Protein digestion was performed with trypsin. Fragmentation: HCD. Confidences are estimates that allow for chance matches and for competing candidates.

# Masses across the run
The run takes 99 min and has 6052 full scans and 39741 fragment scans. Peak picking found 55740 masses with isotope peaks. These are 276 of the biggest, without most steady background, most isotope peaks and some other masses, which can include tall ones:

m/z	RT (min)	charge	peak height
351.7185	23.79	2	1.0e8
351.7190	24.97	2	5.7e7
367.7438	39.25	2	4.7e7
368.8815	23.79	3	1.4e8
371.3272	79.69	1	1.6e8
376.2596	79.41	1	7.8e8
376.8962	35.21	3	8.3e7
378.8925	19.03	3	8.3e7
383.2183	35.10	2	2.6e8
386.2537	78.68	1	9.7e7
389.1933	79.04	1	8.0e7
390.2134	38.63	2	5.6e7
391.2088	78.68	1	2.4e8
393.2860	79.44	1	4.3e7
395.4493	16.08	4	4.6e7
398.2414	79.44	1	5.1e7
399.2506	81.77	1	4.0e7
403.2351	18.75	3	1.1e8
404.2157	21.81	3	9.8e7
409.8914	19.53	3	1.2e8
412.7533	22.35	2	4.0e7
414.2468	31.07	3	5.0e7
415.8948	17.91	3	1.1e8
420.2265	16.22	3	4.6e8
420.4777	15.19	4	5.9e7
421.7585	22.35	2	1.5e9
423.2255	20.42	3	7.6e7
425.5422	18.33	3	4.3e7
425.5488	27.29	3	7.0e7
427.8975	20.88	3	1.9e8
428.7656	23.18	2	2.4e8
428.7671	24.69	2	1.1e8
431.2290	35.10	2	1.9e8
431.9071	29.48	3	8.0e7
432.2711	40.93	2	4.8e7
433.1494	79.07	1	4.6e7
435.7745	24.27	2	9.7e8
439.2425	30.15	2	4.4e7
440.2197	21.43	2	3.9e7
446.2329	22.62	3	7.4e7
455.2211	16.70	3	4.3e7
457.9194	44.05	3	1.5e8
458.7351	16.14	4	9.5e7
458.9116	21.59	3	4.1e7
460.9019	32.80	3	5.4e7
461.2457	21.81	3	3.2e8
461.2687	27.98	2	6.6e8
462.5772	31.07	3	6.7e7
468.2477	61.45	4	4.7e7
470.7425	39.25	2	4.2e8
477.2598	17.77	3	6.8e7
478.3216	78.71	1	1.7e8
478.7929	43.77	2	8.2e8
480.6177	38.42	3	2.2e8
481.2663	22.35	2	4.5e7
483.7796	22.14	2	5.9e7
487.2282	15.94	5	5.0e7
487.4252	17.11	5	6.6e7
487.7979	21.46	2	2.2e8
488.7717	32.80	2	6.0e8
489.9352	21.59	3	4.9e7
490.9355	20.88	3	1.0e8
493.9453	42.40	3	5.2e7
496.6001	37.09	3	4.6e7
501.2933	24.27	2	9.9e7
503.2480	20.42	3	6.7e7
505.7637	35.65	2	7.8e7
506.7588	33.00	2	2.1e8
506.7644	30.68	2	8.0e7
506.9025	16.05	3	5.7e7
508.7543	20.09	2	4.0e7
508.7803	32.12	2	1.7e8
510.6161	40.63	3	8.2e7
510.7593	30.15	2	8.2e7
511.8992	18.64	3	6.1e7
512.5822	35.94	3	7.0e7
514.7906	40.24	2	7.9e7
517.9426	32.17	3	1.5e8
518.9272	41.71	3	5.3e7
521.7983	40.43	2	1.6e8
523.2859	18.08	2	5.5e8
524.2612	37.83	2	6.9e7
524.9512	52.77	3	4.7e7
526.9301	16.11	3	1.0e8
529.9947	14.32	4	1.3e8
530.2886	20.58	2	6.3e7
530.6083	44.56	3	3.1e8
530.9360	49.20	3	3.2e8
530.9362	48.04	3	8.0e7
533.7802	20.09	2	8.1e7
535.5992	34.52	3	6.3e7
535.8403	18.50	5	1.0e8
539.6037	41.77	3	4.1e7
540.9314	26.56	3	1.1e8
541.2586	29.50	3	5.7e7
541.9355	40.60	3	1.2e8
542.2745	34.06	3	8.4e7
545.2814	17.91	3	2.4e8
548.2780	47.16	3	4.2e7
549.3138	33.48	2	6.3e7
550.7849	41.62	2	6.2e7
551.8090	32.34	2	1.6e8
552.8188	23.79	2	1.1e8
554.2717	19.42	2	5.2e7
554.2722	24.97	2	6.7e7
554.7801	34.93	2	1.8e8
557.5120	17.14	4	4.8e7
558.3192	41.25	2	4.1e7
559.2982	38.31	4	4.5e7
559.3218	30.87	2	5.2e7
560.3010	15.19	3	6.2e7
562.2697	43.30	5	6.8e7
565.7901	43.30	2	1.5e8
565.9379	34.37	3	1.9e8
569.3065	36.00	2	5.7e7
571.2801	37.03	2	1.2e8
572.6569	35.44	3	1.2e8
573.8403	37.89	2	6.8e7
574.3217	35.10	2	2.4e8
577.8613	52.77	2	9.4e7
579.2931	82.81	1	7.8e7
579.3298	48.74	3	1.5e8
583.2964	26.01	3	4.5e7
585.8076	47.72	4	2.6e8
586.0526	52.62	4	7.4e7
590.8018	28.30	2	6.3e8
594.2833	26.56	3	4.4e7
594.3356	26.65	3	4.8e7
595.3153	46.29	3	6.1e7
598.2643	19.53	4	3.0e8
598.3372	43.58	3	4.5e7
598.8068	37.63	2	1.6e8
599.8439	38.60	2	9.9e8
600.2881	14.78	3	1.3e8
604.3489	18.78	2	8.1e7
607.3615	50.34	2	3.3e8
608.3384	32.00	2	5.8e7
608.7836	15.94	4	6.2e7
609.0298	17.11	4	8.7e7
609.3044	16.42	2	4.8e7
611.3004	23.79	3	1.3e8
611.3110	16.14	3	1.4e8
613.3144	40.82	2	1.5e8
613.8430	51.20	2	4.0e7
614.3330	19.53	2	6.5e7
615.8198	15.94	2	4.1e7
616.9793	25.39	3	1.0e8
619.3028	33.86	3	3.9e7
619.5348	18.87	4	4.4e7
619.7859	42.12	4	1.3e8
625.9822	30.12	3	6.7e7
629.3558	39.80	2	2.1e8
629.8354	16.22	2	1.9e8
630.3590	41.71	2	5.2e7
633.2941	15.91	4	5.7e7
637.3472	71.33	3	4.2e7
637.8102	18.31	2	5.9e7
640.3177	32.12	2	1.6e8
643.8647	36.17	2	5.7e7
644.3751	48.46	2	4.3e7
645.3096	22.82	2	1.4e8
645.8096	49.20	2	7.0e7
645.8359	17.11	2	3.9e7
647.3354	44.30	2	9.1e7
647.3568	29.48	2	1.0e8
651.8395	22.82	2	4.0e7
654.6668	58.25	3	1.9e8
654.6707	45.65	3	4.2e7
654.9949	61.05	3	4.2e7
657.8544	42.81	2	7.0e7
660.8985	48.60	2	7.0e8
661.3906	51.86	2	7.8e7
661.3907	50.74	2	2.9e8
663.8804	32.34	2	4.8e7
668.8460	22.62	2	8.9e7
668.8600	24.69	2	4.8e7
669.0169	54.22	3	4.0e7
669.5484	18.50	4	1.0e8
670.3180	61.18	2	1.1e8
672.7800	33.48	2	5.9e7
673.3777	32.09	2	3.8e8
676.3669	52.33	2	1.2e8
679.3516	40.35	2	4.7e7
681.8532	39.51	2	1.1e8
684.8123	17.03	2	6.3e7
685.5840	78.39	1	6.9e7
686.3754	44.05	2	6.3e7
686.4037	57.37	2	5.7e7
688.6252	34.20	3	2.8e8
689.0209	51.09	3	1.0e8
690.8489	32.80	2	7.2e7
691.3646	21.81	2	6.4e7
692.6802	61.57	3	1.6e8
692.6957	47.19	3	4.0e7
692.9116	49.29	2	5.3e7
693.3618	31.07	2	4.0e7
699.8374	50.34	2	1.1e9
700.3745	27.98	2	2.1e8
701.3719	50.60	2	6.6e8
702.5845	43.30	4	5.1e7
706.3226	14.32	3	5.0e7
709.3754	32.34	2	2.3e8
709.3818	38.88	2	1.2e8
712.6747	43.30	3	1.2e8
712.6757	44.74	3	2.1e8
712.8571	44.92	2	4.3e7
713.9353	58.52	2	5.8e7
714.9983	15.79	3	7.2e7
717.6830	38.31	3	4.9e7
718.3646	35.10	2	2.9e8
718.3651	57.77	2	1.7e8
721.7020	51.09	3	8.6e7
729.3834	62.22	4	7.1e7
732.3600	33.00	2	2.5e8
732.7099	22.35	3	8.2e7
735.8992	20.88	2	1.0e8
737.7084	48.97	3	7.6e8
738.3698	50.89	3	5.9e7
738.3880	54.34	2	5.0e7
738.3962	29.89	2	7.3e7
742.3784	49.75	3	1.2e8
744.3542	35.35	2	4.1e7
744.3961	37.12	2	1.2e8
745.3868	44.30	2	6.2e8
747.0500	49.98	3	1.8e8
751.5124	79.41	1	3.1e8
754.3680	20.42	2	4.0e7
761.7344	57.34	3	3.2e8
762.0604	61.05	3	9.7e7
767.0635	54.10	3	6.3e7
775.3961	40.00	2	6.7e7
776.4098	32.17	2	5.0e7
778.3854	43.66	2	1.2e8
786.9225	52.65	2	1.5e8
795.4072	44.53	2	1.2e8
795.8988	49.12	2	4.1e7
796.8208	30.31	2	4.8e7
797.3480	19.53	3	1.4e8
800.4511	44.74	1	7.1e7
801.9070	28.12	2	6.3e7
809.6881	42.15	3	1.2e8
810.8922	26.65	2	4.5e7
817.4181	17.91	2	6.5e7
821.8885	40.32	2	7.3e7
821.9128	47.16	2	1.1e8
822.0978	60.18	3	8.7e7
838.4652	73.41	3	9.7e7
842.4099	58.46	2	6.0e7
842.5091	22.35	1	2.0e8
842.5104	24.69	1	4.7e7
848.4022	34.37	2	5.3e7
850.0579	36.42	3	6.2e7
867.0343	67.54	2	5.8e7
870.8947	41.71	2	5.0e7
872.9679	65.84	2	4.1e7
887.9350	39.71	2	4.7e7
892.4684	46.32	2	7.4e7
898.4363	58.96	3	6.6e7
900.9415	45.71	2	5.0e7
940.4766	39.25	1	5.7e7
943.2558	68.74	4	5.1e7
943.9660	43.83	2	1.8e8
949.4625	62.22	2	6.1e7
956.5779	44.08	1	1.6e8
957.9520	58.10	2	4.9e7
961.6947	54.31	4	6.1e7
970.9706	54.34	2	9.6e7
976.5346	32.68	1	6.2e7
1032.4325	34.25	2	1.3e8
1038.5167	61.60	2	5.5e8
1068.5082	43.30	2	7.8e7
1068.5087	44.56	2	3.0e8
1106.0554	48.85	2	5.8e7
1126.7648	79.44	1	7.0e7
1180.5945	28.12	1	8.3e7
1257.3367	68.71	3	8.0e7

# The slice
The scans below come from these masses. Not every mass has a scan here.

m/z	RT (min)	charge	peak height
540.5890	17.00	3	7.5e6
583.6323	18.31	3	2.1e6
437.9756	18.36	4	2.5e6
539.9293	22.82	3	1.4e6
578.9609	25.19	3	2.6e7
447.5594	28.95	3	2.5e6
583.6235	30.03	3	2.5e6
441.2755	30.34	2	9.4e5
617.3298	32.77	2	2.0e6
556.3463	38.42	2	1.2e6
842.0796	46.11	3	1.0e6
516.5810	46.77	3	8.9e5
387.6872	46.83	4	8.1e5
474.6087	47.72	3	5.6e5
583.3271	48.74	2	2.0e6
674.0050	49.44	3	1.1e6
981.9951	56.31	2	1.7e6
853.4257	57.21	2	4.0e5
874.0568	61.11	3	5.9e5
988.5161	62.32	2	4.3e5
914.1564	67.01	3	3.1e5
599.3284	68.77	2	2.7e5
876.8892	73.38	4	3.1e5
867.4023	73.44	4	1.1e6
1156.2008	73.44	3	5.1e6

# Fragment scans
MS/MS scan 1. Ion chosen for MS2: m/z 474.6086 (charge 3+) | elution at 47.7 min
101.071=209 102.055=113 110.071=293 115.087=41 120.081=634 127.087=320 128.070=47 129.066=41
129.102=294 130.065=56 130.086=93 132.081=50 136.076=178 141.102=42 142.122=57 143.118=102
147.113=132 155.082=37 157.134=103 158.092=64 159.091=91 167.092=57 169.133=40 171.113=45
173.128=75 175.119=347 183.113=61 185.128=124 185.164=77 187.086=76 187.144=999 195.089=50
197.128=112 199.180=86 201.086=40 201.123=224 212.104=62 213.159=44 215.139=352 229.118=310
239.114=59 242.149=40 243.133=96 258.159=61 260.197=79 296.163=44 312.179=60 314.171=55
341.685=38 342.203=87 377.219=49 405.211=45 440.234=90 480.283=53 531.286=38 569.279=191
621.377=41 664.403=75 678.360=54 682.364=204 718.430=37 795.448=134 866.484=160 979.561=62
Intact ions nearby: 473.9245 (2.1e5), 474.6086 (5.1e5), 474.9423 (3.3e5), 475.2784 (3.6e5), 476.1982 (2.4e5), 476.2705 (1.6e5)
Sequence: TLVELALIEQHR - 0.99
Fragment matches: a2+ 187.144 | b2+ 215.139 | y1+ 175.119 | imm. H 110.071 | imm. Q 101.071 | y5+ 682.364 | y4+ 569.279 | y7+ 866.484 | y6+ 795.448 | imm. E 102.055 | b2-H2O+ 197.128 | y3+ 440.234 | int LVE 342.203 | y1-NH3+ 158.092 | y8+ 979.561 | y2+ 312.179 | int ELA 314.171 | y5++ 341.685

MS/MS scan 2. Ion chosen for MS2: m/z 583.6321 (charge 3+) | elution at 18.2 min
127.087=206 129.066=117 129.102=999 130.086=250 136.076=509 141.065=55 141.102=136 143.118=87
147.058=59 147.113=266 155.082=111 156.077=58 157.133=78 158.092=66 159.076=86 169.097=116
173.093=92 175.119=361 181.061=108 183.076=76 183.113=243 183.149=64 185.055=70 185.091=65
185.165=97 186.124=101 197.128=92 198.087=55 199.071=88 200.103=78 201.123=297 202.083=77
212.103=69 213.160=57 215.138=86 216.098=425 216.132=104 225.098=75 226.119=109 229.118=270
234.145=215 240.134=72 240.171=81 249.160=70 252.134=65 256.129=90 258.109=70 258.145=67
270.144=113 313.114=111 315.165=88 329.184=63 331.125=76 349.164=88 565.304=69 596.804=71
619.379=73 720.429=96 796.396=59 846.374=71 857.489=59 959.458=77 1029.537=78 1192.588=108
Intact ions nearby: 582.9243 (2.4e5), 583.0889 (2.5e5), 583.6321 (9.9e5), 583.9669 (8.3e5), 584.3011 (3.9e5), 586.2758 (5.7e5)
Sequence: LDSQIYGDHTSK(+57.02)ISK - 0.70
Fragment matches: y1-H2O+ 129.102 | imm. Y 136.076 | a2+ 201.123 | b2+ 229.118 | y1+ 147.113 | y1-NH3+ 130.086 | y2+ 234.145 | int DSQ-H2O 313.114 | y10+ 1192.588 | y2-H2O+ 216.132 | y6+ 720.429 | y9+ 1029.537 | int DSQ 331.125 | y5+ 619.379 | y10++ 596.804 | int SQI 329.184 | y7+ 857.489

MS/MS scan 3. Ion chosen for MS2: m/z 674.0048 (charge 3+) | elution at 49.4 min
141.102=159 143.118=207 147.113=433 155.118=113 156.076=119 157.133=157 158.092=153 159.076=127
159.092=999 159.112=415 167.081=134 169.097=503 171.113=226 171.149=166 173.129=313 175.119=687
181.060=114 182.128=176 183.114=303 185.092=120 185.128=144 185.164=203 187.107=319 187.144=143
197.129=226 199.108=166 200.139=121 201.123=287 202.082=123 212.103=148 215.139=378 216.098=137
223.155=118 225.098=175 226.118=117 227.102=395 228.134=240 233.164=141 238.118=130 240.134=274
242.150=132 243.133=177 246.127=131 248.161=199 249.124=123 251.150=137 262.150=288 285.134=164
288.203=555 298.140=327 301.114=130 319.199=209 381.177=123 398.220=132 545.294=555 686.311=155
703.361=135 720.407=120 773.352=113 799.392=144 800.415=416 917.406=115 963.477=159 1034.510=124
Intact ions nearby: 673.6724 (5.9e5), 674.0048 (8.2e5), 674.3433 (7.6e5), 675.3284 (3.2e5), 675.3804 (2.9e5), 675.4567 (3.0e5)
Sequence: VSAC(+57.02)GLFHIAYPSAPEATK as its M+1 isotope - 0.99
Fragment matches: y5+ 545.294 | b2-H2O+ 169.097 | y1+ 147.113 | y8+ 800.415 | a2+ 159.112 | int APE 298.140 | b2+ 187.107 | b3-H2O+ 240.134 | y3+ 319.199 | y2+ 248.161 | y9+ 963.477 | y7+ 703.361 | int LFH 398.220 | y10+ 1034.510

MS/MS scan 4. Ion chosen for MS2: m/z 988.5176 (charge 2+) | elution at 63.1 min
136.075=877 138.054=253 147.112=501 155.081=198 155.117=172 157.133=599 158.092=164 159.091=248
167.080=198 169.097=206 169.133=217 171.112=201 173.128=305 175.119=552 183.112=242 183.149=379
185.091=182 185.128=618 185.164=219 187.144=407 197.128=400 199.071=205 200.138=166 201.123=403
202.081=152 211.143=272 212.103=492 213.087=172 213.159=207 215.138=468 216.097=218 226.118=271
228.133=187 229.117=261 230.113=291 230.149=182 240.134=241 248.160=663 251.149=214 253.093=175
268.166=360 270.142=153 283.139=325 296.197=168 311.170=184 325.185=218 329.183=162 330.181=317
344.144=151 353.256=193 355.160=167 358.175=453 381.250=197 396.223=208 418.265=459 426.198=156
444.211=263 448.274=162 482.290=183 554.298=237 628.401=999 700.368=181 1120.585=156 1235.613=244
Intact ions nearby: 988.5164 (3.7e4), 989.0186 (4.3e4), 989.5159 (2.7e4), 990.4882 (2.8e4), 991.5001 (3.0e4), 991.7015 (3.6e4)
Sequence: ALAGTVDIDFDTEPIGITK - 0.90
Fragment matches: y6+ 628.401 | y2+ 248.160 | b2+ 185.128 | a2+ 157.133 | y1+ 147.112 | int AGT-H2O 212.103 | y4+ 418.265 | int PIG 268.166 | int AGT 230.113 | y11+ 1235.613 | b5-H2O+ 396.223 | int PIGI 381.250 | y2-H2O+ 230.149 | int AGTV 329.183 | y10+ 1120.585 | int DID 344.144

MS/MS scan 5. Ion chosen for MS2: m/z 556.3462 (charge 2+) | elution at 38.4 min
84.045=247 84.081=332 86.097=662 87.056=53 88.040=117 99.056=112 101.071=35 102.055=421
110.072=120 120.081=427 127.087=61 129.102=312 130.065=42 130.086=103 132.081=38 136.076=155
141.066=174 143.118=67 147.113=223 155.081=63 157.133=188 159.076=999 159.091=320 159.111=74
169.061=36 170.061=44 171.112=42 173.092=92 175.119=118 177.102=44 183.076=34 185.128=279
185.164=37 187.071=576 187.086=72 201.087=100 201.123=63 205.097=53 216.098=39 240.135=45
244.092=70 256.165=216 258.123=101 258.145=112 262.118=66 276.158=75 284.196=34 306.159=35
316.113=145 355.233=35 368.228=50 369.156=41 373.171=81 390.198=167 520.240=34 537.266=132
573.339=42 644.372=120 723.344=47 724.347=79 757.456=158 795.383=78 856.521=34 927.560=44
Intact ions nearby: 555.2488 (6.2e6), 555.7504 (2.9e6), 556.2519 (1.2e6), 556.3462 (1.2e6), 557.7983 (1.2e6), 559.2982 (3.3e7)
Sequence: ALAVIATSPLR - 0.99
Fragment matches: imm. L/I 86.097 | b2+ 185.128 | b3+ 256.165 | a2+ 157.133 | y7+ 757.456 | y6+ 644.372 | y1+ 175.119 | y3-NH3+ 368.228 | y9+ 927.560 | y5+ 573.339 | b4+ 355.233 | y8+ 856.521 | int LAV 284.196

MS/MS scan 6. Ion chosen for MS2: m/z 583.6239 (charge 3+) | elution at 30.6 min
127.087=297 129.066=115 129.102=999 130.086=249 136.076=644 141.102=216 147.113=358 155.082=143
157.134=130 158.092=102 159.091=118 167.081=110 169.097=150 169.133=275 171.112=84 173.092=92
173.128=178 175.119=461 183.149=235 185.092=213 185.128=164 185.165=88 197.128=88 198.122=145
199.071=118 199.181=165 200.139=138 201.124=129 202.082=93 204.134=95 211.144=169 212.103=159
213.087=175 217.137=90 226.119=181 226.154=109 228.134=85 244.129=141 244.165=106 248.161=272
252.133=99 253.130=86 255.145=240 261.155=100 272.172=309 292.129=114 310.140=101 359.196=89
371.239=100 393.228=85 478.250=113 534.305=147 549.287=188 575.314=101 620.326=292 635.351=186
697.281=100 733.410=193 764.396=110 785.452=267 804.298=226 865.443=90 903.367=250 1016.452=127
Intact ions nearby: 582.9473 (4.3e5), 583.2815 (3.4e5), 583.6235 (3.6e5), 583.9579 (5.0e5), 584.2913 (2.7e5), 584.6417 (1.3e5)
Sequence: KN(+0.98)EGGSDDVIIAATETK - 0.90
Fragment matches: y1-H2O+ 129.102 | y1+ 147.113 | y6+ 620.326 | y2+ 248.161 | b9+ 903.367 | y1-NH3+ 130.086 | b8+ 804.298 | y7+ 733.410 | y5+ 549.287 | b2-H2O+ 226.119 | b2+ 244.129 | b10+ 1016.452 | y4+ 478.250 | int GGS 202.082 | y3-H2O+ 359.196

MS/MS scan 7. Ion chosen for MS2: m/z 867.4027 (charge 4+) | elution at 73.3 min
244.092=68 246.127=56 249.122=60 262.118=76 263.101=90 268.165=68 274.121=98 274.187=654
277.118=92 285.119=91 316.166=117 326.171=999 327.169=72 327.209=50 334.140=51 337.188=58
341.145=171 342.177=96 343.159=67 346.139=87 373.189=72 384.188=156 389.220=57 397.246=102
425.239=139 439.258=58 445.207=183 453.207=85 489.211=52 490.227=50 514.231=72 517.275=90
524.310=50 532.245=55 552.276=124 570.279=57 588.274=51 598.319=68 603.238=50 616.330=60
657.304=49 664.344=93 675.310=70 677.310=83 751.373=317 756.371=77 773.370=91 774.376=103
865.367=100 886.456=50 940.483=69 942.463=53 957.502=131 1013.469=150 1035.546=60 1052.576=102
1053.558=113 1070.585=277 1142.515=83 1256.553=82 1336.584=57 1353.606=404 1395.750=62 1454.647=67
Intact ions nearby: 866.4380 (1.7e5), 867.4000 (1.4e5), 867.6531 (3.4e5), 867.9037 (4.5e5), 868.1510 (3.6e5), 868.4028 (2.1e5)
Sequence: SVSQC(+57.02)VIPAFESAFDLNFTPNEFDSFQDVR - 0.85
Fragment matches: y2+ 274.187 | y11+ 1353.606 | y6+ 751.373 | int PAFE 445.207 | int PNE 341.145 | b4-H2O+ 384.188 | y8+ 1013.469 | int PAF 316.166 | b7+ 774.376 | y5+ 664.344 | y4+ 517.275 | y11++ 677.310 | y9+ 1142.515 | y10+ 1256.553 | b7-H2O+ 756.371 | int C(+57.02)VI 373.189 | y12+ 1454.647 | int DLN 343.159 | y3+ 389.220 | y11-NH3+ 1336.584 | b9+ 942.463 | int AFD 334.140 | int PNEFD 603.238 | int FDLN 490.227

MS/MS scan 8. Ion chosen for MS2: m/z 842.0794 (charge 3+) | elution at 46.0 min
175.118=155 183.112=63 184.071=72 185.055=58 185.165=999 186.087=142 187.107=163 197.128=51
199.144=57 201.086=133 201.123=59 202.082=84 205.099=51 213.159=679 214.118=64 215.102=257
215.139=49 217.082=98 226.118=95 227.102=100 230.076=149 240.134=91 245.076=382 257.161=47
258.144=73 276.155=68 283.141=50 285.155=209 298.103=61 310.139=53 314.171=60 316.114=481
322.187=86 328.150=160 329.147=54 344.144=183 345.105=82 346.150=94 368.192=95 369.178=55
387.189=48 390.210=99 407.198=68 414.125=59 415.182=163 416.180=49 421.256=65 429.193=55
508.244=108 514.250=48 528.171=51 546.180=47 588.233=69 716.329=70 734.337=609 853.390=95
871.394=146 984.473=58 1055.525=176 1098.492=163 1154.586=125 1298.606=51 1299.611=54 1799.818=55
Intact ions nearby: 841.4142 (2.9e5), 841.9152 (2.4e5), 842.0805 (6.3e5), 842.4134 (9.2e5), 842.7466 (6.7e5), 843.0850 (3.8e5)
Sequence: LVVDEAVNDDNSVVALHPETMEK - 0.90
Fragment matches: a2+ 185.165 | b2+ 213.159 | y6+ 734.337 | int DEA 316.114 | int DE 245.076 | int VD 215.102 | int AVN 285.155 | int VDE 344.144 | y9+ 1055.525 | y20-NH3++ 1098.492 | int SV 187.107 | int VDEA 415.182 | int PET 328.150 | int ND 230.076 | y7+ 871.394 | int EA 201.086 | y10+ 1154.586 | y4+ 508.244 | int PE 227.102 | int DE-CO 217.082 | y7-H2O+ 853.390 | int ALH 322.187 | int NS 202.082 | int NDD 345.105 | y2-H2O+ 258.144 | int NS-H2O 184.071 | y6-H2O+ 716.329 | int PETME 588.233 | y3+ 407.198 | y2+ 276.155 | int VALH 421.256 | int VN 214.118 | int DEA-H2O 298.103 | int VVD 314.171 | y8+ 984.473 | int VV 199.144 | int VND 329.147 | y5-H2O++ 310.139 | int DNSV 416.180

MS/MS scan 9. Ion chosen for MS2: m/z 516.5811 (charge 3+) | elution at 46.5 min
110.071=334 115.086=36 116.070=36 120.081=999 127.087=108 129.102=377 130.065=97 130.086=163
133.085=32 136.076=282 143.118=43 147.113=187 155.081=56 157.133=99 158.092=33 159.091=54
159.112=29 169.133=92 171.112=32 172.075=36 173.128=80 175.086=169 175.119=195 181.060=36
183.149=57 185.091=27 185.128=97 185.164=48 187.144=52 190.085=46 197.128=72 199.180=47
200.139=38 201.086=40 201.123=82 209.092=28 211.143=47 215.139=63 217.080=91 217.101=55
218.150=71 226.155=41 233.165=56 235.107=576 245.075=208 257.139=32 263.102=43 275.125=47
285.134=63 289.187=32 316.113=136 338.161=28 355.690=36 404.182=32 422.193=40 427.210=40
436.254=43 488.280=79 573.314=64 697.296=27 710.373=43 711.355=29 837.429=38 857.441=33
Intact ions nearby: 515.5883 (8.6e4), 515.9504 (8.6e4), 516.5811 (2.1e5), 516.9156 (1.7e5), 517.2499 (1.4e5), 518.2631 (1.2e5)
Sequence: DFDEALFHHFAAK - 0.99
Fragment matches: imm. F 120.081 | a2+ 235.107 | y1-H2O+ 129.102 | imm. H 110.071 | int DE 245.075 | y1+ 147.113 | y1-NH3+ 130.086 | int DEA 316.113 | int AL-CO 157.133 | int AL 185.128 | int DE-CO 217.080 | y2-NH3+ 201.123 | y2+ 218.150 | y5+ 573.314 | int FH 285.134 | int HH 275.125 | y6+ 710.373 | b2+ 263.102 | y4+ 436.254 | int FHH 422.193 | int EA 201.086 | int HFAA 427.210 | y2-H2O+ 200.139 | y6++ 355.690 | y7+ 857.441 | int FH-CO 257.139 | y3+ 289.187

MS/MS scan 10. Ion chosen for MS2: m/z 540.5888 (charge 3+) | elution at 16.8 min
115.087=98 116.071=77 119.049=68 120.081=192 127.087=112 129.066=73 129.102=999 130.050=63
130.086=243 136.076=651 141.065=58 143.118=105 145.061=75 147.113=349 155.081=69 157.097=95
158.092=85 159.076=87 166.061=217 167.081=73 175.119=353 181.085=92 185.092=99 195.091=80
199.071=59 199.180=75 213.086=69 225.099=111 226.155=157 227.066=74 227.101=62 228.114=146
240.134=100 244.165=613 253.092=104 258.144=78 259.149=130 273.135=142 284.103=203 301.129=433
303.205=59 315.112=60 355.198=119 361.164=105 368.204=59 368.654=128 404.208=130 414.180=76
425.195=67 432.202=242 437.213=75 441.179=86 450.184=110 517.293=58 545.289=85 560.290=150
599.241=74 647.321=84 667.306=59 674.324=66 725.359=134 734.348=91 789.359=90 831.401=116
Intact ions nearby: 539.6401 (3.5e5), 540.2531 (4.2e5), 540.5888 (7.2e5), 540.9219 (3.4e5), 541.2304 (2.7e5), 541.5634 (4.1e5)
Sequence: RGM(+15.99)AIEDPSSPC(+57.02)GVK - 0.99
Fragment matches: y1-H2O+ 129.102 | y1+ 147.113 | y1-NH3+ 130.086 | b4+ 432.202 | y5+ 560.290 | b7-CH4SO+ 725.359 | a4+ 404.208 | y8+ 831.401 | b3+ 361.164 | b3++ 181.085 | y7+ 734.348 | b7+ 789.359 | b5+ 545.289 | y6+ 647.321 | b6+ 674.324 | y3+ 303.205 | b4-CH4SO+ 368.204 | a5+ 517.293

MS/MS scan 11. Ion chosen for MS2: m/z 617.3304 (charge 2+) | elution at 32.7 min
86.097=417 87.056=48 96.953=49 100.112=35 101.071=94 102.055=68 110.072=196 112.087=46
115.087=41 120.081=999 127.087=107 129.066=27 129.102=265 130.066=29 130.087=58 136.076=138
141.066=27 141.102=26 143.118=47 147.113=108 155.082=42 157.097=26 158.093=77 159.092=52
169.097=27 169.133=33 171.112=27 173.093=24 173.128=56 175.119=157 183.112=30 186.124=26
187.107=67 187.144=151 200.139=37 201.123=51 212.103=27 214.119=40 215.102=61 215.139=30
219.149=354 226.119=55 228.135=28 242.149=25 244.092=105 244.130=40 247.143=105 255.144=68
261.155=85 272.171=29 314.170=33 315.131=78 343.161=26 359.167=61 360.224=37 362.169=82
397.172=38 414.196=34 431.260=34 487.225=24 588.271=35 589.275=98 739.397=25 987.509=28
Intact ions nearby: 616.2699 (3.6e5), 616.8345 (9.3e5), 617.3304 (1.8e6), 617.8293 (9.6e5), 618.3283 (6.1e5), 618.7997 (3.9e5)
Sequence: FVDVVNEAVNK - 0.99
Fragment matches: imm. F 120.081 | a2+ 219.149 | y1-H2O+ 129.102 | y1+ 147.113 | b2+ 247.143 | y2+ 261.155 | b3+ 362.169 | int NEA 315.131 | imm. E 102.055 | y1-NH3+ 130.087 | imm. N 87.056 | y2-NH3+ 244.130 | y3+ 360.224 | y4+ 431.260 | int VNEA 414.196 | int VDV 314.170 | y9+ 987.509 | int VNE 343.161

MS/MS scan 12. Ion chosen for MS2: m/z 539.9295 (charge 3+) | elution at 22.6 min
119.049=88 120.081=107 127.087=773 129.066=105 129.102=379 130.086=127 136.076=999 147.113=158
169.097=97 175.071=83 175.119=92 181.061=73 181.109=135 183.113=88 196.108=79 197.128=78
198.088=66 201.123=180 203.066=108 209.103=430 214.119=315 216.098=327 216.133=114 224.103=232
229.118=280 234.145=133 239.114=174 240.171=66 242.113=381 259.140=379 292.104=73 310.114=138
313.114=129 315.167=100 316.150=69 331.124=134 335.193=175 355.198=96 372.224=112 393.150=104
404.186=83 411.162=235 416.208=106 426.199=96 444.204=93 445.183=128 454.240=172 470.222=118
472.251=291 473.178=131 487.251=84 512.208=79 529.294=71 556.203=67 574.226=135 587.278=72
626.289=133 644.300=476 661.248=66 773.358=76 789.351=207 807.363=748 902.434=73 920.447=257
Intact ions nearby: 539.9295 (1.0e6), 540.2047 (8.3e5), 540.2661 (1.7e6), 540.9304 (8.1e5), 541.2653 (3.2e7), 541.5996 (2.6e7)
Sequence: RGMAIEDPSSPC(+71.04)GVK - 0.35
Fragment matches: y6-NH3+ 644.300 | y1-H2O+ 129.102 | y1+ 147.113 | y1-NH3+ 130.086 | b9-H2O++ 470.222 | b4+ 416.208 | b7+ 773.358 | b5+ 529.294

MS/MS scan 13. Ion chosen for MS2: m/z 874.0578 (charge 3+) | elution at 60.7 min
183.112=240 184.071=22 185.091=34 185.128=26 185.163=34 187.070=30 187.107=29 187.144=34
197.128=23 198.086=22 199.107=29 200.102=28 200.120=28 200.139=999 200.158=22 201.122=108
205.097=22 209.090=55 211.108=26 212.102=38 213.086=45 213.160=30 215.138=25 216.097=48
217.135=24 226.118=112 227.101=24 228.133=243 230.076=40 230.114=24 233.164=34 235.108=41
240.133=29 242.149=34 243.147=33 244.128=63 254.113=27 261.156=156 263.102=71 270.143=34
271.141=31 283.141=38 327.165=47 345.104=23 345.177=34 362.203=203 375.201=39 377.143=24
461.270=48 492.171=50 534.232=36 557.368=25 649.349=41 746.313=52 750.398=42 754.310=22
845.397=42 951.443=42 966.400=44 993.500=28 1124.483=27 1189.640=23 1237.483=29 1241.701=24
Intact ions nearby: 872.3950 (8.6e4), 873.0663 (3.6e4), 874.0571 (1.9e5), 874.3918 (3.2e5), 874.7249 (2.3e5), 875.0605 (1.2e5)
Sequence: NIFDNDPDFRDDYGWTSTVTNK - 0.90
Fragment matches: a2+ 200.139 | b2+ 228.133 | int TV-H2O 183.112 | y3+ 362.203 | y2+ 261.156 | int TV 201.122 | int FD 263.102 | y2-NH3+ 244.128 | int PDFRDD 746.313 | int FDND 492.171 | y4+ 461.270 | int TN 216.097 | int DP 213.086 | y14++ 845.397 | y16++ 951.443 | y7+ 750.398 | int FD-CO 235.108 | y6+ 649.349 | int DN 230.076 | b3+ 375.201 | int DFRD 534.232 | int DP-CO 185.091 | y3-NH3+ 345.177 | y2-H2O+ 243.147 | y9+ 993.500 | b2-NH3+ 211.108 | int FDN 377.143 | int DND 345.104 | int TN-H2O 198.086

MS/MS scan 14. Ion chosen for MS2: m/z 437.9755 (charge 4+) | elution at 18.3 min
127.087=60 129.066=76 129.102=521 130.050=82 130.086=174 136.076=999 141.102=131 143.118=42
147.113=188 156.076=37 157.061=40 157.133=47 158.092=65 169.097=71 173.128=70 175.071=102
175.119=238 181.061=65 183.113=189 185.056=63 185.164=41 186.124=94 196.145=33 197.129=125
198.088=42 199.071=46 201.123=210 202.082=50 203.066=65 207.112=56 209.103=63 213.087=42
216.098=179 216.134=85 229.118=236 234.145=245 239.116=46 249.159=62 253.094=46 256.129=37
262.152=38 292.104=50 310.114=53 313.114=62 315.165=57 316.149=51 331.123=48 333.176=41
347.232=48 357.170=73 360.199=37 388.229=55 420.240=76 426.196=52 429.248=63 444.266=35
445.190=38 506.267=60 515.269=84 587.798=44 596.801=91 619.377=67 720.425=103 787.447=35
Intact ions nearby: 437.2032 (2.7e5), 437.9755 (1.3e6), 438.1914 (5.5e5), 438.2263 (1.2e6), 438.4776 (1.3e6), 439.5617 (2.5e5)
Sequence: LDSQIYGDHTSK(+57.02)ISK - 0.75
Fragment matches: imm. Y 136.076 | y1-H2O+ 129.102 | y2+ 234.145 | b2+ 229.118 | a2+ 201.123 | y1+ 147.113 | int SQ 216.098 | y1-NH3+ 130.086 | y6+ 720.425 | int DS-CO 175.071 | y10++ 596.801 | y2-H2O+ 216.134 | y9++ 515.269 | y7-H2O++ 420.240 | y5+ 619.377 | int DS 203.066 | int DS-H2O 185.056 | y7++ 429.248 | int DSQ-H2O 313.114 | y9-H2O++ 506.267 | int GDH 310.114 | b4-H2O+ 426.196 | b3+ 316.149 | int DSQ 331.123 | y3+ 347.232 | int HT 239.116 | int DH 253.094 | y10-H2O++ 587.798 | int SQ-H2O 198.088

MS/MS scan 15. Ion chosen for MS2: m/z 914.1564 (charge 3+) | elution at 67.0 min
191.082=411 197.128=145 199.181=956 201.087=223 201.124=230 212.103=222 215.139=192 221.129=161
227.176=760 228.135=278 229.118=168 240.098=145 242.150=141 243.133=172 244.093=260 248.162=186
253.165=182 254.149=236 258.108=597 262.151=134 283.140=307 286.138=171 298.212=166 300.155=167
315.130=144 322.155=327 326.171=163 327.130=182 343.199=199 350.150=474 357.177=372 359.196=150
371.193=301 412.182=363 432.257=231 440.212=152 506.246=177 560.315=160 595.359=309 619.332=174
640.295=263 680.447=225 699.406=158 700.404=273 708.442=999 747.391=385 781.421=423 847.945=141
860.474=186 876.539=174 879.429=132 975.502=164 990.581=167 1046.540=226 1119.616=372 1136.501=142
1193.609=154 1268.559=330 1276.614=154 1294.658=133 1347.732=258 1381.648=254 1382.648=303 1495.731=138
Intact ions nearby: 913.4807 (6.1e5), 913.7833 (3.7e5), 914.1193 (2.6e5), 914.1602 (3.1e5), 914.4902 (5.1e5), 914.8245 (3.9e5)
Sequence: IRPEVIPANEIDVTFADIGALEETK - 0.99
Fragment matches: b6+ 708.442 | y7+ 747.391 | b10+ 1119.616 | int NEI 357.177 | int PANE 412.182 | b5+ 595.359 | int PAN 283.140 | int GALE 371.193 | int PANEID 640.295 | b12+ 1347.732 | y10+ 1046.540 | a6+ 680.447 | y2+ 248.162 | y8+ 860.474 | b2-NH3+ 253.165 | y4+ 506.246 | y5+ 619.332 | b8+ 876.539 | b9+ 990.581 | int ADI 300.155 | y9+ 975.502 | int PEV 326.171 | b10++ 560.315 | y11+ 1193.609 | y3-H2O+ 359.196 | int ANE 315.130 | int IGA 242.150 | y12+ 1294.658

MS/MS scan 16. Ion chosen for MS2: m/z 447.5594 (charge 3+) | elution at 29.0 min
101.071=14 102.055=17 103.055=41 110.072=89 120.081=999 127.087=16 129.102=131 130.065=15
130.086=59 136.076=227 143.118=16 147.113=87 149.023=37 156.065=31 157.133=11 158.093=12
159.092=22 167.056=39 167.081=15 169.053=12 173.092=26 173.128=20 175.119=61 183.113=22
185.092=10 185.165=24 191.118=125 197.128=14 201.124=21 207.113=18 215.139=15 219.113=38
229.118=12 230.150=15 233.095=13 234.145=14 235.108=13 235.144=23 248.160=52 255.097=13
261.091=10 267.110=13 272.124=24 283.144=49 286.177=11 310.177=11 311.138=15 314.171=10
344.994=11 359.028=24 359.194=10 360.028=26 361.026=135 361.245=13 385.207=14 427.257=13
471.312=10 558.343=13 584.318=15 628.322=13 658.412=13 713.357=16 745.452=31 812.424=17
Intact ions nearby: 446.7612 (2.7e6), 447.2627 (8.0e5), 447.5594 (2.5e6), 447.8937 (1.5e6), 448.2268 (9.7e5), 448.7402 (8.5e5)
Sequence: FAFYVEHAQTK - 0.99
Fragment matches: imm. F 120.081 | imm. Y 136.076 | y1-H2O+ 129.102 | a2+ 191.118 | imm. H 110.072 | y1+ 147.113 | y1-NH3+ 130.086 | y2+ 248.160 | int FY-CO 283.144 | b2+ 219.113 | int VE-CO 201.124 | imm. E 102.055 | y7+ 812.424 | y6+ 713.357 | y2-H2O+ 230.150 | int FY 311.138 | y5+ 584.318 | imm. Q 101.071 | int EH 267.110 | b5+ 628.322 | int VE 229.118 | y3-NH3+ 359.194

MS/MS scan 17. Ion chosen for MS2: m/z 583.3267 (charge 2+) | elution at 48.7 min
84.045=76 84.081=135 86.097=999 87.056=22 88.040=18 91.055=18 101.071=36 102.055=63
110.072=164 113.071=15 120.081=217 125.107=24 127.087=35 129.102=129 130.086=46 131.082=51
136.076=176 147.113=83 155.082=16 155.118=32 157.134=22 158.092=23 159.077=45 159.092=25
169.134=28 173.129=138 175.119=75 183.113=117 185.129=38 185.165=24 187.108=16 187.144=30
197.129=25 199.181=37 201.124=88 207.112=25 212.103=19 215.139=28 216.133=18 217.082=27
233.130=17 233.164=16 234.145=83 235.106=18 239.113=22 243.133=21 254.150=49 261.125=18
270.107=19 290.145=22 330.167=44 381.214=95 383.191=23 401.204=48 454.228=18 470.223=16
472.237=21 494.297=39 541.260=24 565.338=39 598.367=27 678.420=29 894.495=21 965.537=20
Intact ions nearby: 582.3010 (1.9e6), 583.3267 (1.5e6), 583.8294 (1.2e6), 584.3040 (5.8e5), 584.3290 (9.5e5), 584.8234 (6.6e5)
Sequence: LSASELAIFSK - 0.98
Fragment matches: imm. L/I 86.097 | imm. F 120.081 | a2+ 173.129 | imm. K-NH3 84.081 | y1-H2O+ 129.102 | b2-H2O+ 183.113 | y3+ 381.214 | b2+ 201.124 | y1+ 147.113 | y2+ 234.145 | imm. E-H2O 84.045 | imm. E 102.055 | int SA-CO 131.082 | b3-H2O+ 254.150 | int ASEL 401.204 | y1-NH3+ 130.086 | int SA 159.077 | int SEL 330.167 | y4+ 494.297 | y5+ 565.338 | int LA 185.129 | y6+ 678.420 | int EL-CO 215.139 | int SE 217.082 | int FS-CO 207.112 | int LA-CO 157.134 | int EL 243.133 | y8+ 894.495 | y9+ 965.537 | y2-H2O+ 216.133 | int FS 235.106 | b5-H2O+ 470.223

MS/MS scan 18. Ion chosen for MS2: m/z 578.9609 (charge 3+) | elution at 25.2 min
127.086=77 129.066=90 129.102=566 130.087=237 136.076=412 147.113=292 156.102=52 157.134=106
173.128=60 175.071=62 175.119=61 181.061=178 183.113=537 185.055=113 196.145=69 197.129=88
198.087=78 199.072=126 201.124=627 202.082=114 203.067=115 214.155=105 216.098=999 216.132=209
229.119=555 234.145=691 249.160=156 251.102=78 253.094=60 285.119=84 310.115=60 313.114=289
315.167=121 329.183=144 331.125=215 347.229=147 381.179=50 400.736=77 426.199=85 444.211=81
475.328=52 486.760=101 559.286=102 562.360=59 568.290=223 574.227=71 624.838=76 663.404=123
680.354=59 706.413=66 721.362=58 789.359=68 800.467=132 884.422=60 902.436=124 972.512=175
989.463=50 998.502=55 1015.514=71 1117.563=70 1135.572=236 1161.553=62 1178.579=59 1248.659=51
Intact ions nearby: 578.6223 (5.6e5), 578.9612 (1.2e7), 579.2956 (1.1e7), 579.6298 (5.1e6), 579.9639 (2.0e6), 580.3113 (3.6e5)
Sequence: unassigned

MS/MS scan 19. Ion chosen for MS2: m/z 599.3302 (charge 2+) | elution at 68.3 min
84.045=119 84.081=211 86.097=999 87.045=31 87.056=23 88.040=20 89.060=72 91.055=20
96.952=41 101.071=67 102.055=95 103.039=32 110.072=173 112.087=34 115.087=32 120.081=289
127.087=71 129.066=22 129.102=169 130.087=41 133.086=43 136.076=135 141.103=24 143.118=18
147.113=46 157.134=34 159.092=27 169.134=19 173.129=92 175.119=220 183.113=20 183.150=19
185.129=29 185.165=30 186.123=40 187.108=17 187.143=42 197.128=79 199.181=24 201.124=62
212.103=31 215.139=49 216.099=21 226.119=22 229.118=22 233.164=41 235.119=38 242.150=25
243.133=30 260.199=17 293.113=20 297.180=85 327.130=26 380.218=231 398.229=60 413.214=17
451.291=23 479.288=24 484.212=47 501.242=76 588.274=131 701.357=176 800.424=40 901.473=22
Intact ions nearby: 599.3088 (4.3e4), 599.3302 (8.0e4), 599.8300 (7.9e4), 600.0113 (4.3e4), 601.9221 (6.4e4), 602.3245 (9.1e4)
Sequence: none found

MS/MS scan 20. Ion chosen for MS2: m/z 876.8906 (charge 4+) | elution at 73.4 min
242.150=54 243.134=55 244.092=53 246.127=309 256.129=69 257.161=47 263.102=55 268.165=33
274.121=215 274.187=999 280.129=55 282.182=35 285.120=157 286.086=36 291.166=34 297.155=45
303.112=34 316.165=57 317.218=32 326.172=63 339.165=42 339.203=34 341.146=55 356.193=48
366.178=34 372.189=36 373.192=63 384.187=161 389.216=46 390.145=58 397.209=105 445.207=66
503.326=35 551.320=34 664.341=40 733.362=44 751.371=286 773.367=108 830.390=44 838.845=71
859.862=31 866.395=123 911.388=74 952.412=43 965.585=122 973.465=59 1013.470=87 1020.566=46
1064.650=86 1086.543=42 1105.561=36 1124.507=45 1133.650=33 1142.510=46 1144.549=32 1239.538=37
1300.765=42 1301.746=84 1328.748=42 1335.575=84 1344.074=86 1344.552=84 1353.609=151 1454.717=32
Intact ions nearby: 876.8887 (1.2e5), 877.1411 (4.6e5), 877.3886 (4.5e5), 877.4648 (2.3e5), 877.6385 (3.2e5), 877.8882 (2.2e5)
Sequence: SVSQC(+57.02)VIPAFESAFDLNFTPNEFDSFQDVR, carrying a calcium ion in place of two protons (+37.947 Da) at an undetermined site - 0.40
Fragment matches: y2+ 274.187 | y6+ 751.371 | b4-H2O+ 384.187 | y11+ 1353.609 | y7+ 866.395 | y8+ 1013.470 | b3-H2O+ 256.129 | int C(+57.02)VI 373.192 | int PAF 316.165 | int PNE 341.146 | int FD 263.102 | int NE 244.092 | y2-NH3+ 257.161 | y3+ 389.216 | y9+ 1142.510 | y9-H2O+ 1124.507 | y6-H2O+ 733.362 | y5+ 664.341 | y10-NH3+ 1239.538 | y3-NH3+ 372.189 | int IPA 282.182

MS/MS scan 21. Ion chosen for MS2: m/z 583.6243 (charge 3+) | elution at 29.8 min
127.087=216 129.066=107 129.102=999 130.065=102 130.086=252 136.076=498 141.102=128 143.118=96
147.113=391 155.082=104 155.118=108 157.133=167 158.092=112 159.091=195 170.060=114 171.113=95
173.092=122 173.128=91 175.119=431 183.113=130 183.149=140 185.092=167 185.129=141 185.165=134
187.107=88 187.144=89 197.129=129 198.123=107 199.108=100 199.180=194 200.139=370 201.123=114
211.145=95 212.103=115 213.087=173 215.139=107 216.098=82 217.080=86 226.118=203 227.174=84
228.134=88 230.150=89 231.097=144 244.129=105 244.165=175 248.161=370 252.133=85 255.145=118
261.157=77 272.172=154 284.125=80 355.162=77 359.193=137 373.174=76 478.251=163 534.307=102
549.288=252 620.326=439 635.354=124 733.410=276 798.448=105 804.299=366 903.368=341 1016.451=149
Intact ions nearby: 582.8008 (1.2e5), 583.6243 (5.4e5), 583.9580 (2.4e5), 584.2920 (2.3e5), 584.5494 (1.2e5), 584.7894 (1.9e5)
The same precursor as scan 6. Recurring here: scan 6's b9+, b10+, y1+, y2+, y4+, y5+, y6+ and y7+.
Sequence: KN(+0.98)EGGSDDVIIAATETK - 0.98
Fragment matches: y1-H2O+ 129.102 | y6+ 620.326 | y1+ 147.113 | y2+ 248.161 | b8+ 804.299 | b9+ 903.368 | y7+ 733.410 | y1-NH3+ 130.086 | y5+ 549.288 | b2-H2O+ 226.118 | y4+ 478.251 | b10+ 1016.451 | y3-H2O+ 359.193 | b2+ 244.129 | y2-H2O+ 230.150 | b3-H2O+ 355.162 | b3+ 373.174

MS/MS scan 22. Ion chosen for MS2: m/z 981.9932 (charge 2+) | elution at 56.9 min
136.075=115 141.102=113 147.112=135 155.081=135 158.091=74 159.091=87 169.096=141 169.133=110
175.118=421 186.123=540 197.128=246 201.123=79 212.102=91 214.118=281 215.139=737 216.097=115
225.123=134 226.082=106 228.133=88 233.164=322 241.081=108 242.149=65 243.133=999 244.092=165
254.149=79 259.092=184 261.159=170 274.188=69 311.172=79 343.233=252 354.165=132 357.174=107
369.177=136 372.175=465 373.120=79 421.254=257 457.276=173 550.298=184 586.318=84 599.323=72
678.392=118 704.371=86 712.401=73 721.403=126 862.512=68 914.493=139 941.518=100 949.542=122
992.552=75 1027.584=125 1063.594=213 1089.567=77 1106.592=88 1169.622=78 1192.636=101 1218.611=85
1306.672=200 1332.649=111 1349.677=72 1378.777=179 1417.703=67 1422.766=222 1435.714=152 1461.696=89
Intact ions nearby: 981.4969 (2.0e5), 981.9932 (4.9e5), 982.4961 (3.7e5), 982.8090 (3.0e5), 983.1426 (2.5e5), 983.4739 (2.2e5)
Sequence: LEERENENSAIKEFVR - 0.99
Fragment matches: b2+ 243.133 | a2+ 215.139 | b3+ 372.175 | y1+ 175.118 | y3+ 421.254 | y9+ 1063.594 | y11+ 1306.672 | int EE 259.092 | y4+ 550.298 | int EN 244.092 | y12+ 1435.714 | b2-H2O+ 225.123 | b3-H2O+ 354.165 | y8+ 949.542 | y5+ 678.392 | int EN-CO 216.097 | int EE-H2O 241.081 | int EN-H2O 226.082 | y10+ 1192.636 | y1-NH3+ 158.091 | y2+ 274.188 | y7+ 862.512 | y12-H2O+ 1417.703

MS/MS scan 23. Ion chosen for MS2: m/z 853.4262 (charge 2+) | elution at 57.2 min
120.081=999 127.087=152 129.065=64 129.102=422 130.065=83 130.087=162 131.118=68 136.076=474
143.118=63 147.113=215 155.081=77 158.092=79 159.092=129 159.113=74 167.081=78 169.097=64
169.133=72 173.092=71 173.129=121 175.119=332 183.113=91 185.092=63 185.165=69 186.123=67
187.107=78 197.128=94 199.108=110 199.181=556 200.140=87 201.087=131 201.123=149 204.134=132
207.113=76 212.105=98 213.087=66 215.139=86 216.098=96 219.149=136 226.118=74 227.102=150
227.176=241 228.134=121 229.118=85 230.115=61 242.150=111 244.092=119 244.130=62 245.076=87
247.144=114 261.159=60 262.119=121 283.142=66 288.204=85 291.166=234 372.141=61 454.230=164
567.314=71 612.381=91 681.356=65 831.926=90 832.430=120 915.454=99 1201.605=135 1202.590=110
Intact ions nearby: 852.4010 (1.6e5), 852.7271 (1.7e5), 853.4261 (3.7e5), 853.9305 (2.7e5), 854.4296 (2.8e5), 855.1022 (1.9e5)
Sequence: LLSSFNESFNLYSGK - 0.99
Fragment matches: imm. F 120.081 | a2+ 199.181 | imm. Y 136.076 | y1-H2O+ 129.102 | b2+ 227.176 | y3+ 291.166 | y1+ 147.113 | y4+ 454.230 | y1-NH3+ 130.087 | y2+ 204.134 | y8+ 915.454 | y2-NH3+ 187.107 | y5+ 567.314 | y2-H2O+ 186.123 | y6+ 681.356

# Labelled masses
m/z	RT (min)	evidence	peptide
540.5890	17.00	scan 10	RGM(+15.99)AIEDPSSPC(+57.02)GVK
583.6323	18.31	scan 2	LDSQIYGDHTSK(+57.02)ISK (uncertain)
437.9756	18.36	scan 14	LDSQIYGDHTSK(+57.02)ISK (uncertain)
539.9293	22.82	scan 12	RGMAIEDPSSPC(+71.04)GVK (only a guess)
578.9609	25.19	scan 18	unknown
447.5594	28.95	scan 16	FAFYVEHAQTK
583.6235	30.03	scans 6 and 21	KN(+0.98)EGGSDDVIIAATETK
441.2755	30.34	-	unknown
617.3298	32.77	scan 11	FVDVVNEAVNK
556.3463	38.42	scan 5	ALAVIATSPLR
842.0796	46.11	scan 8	LVVDEAVNDDNSVVALHPETMEK
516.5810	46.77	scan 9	DFDEALFHHFAAK
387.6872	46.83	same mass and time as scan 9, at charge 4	DFDEALFHHFAAK
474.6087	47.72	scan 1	TLVELALIEQHR
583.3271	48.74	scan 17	LSASELAIFSK
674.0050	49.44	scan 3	VSAC(+57.02)GLFHIAYPSAPEATK as its M+1 isotope
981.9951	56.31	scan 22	LEERENENSAIKEFVR
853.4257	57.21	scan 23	LLSSFNESFNLYSGK
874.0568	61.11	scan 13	NIFDNDPDFRDDYGWTSTVTNK
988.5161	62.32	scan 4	ALAGTVDIDFDTEPIGITK
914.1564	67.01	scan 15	IRPEVIPANEIDVTFADIGALEETK
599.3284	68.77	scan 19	unknown
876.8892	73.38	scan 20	SVSQC(+57.02)VIPAFESAFDLNFTPNEFDSFQDVR with a calcium ion in place of two protons (+37.947 Da) (unlocalised) (only a guess)
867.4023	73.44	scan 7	SVSQC(+57.02)VIPAFESAFDLNFTPNEFDSFQDVR
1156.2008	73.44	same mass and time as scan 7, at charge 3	SVSQC(+57.02)VIPAFESAFDLNFTPNEFDSFQDVR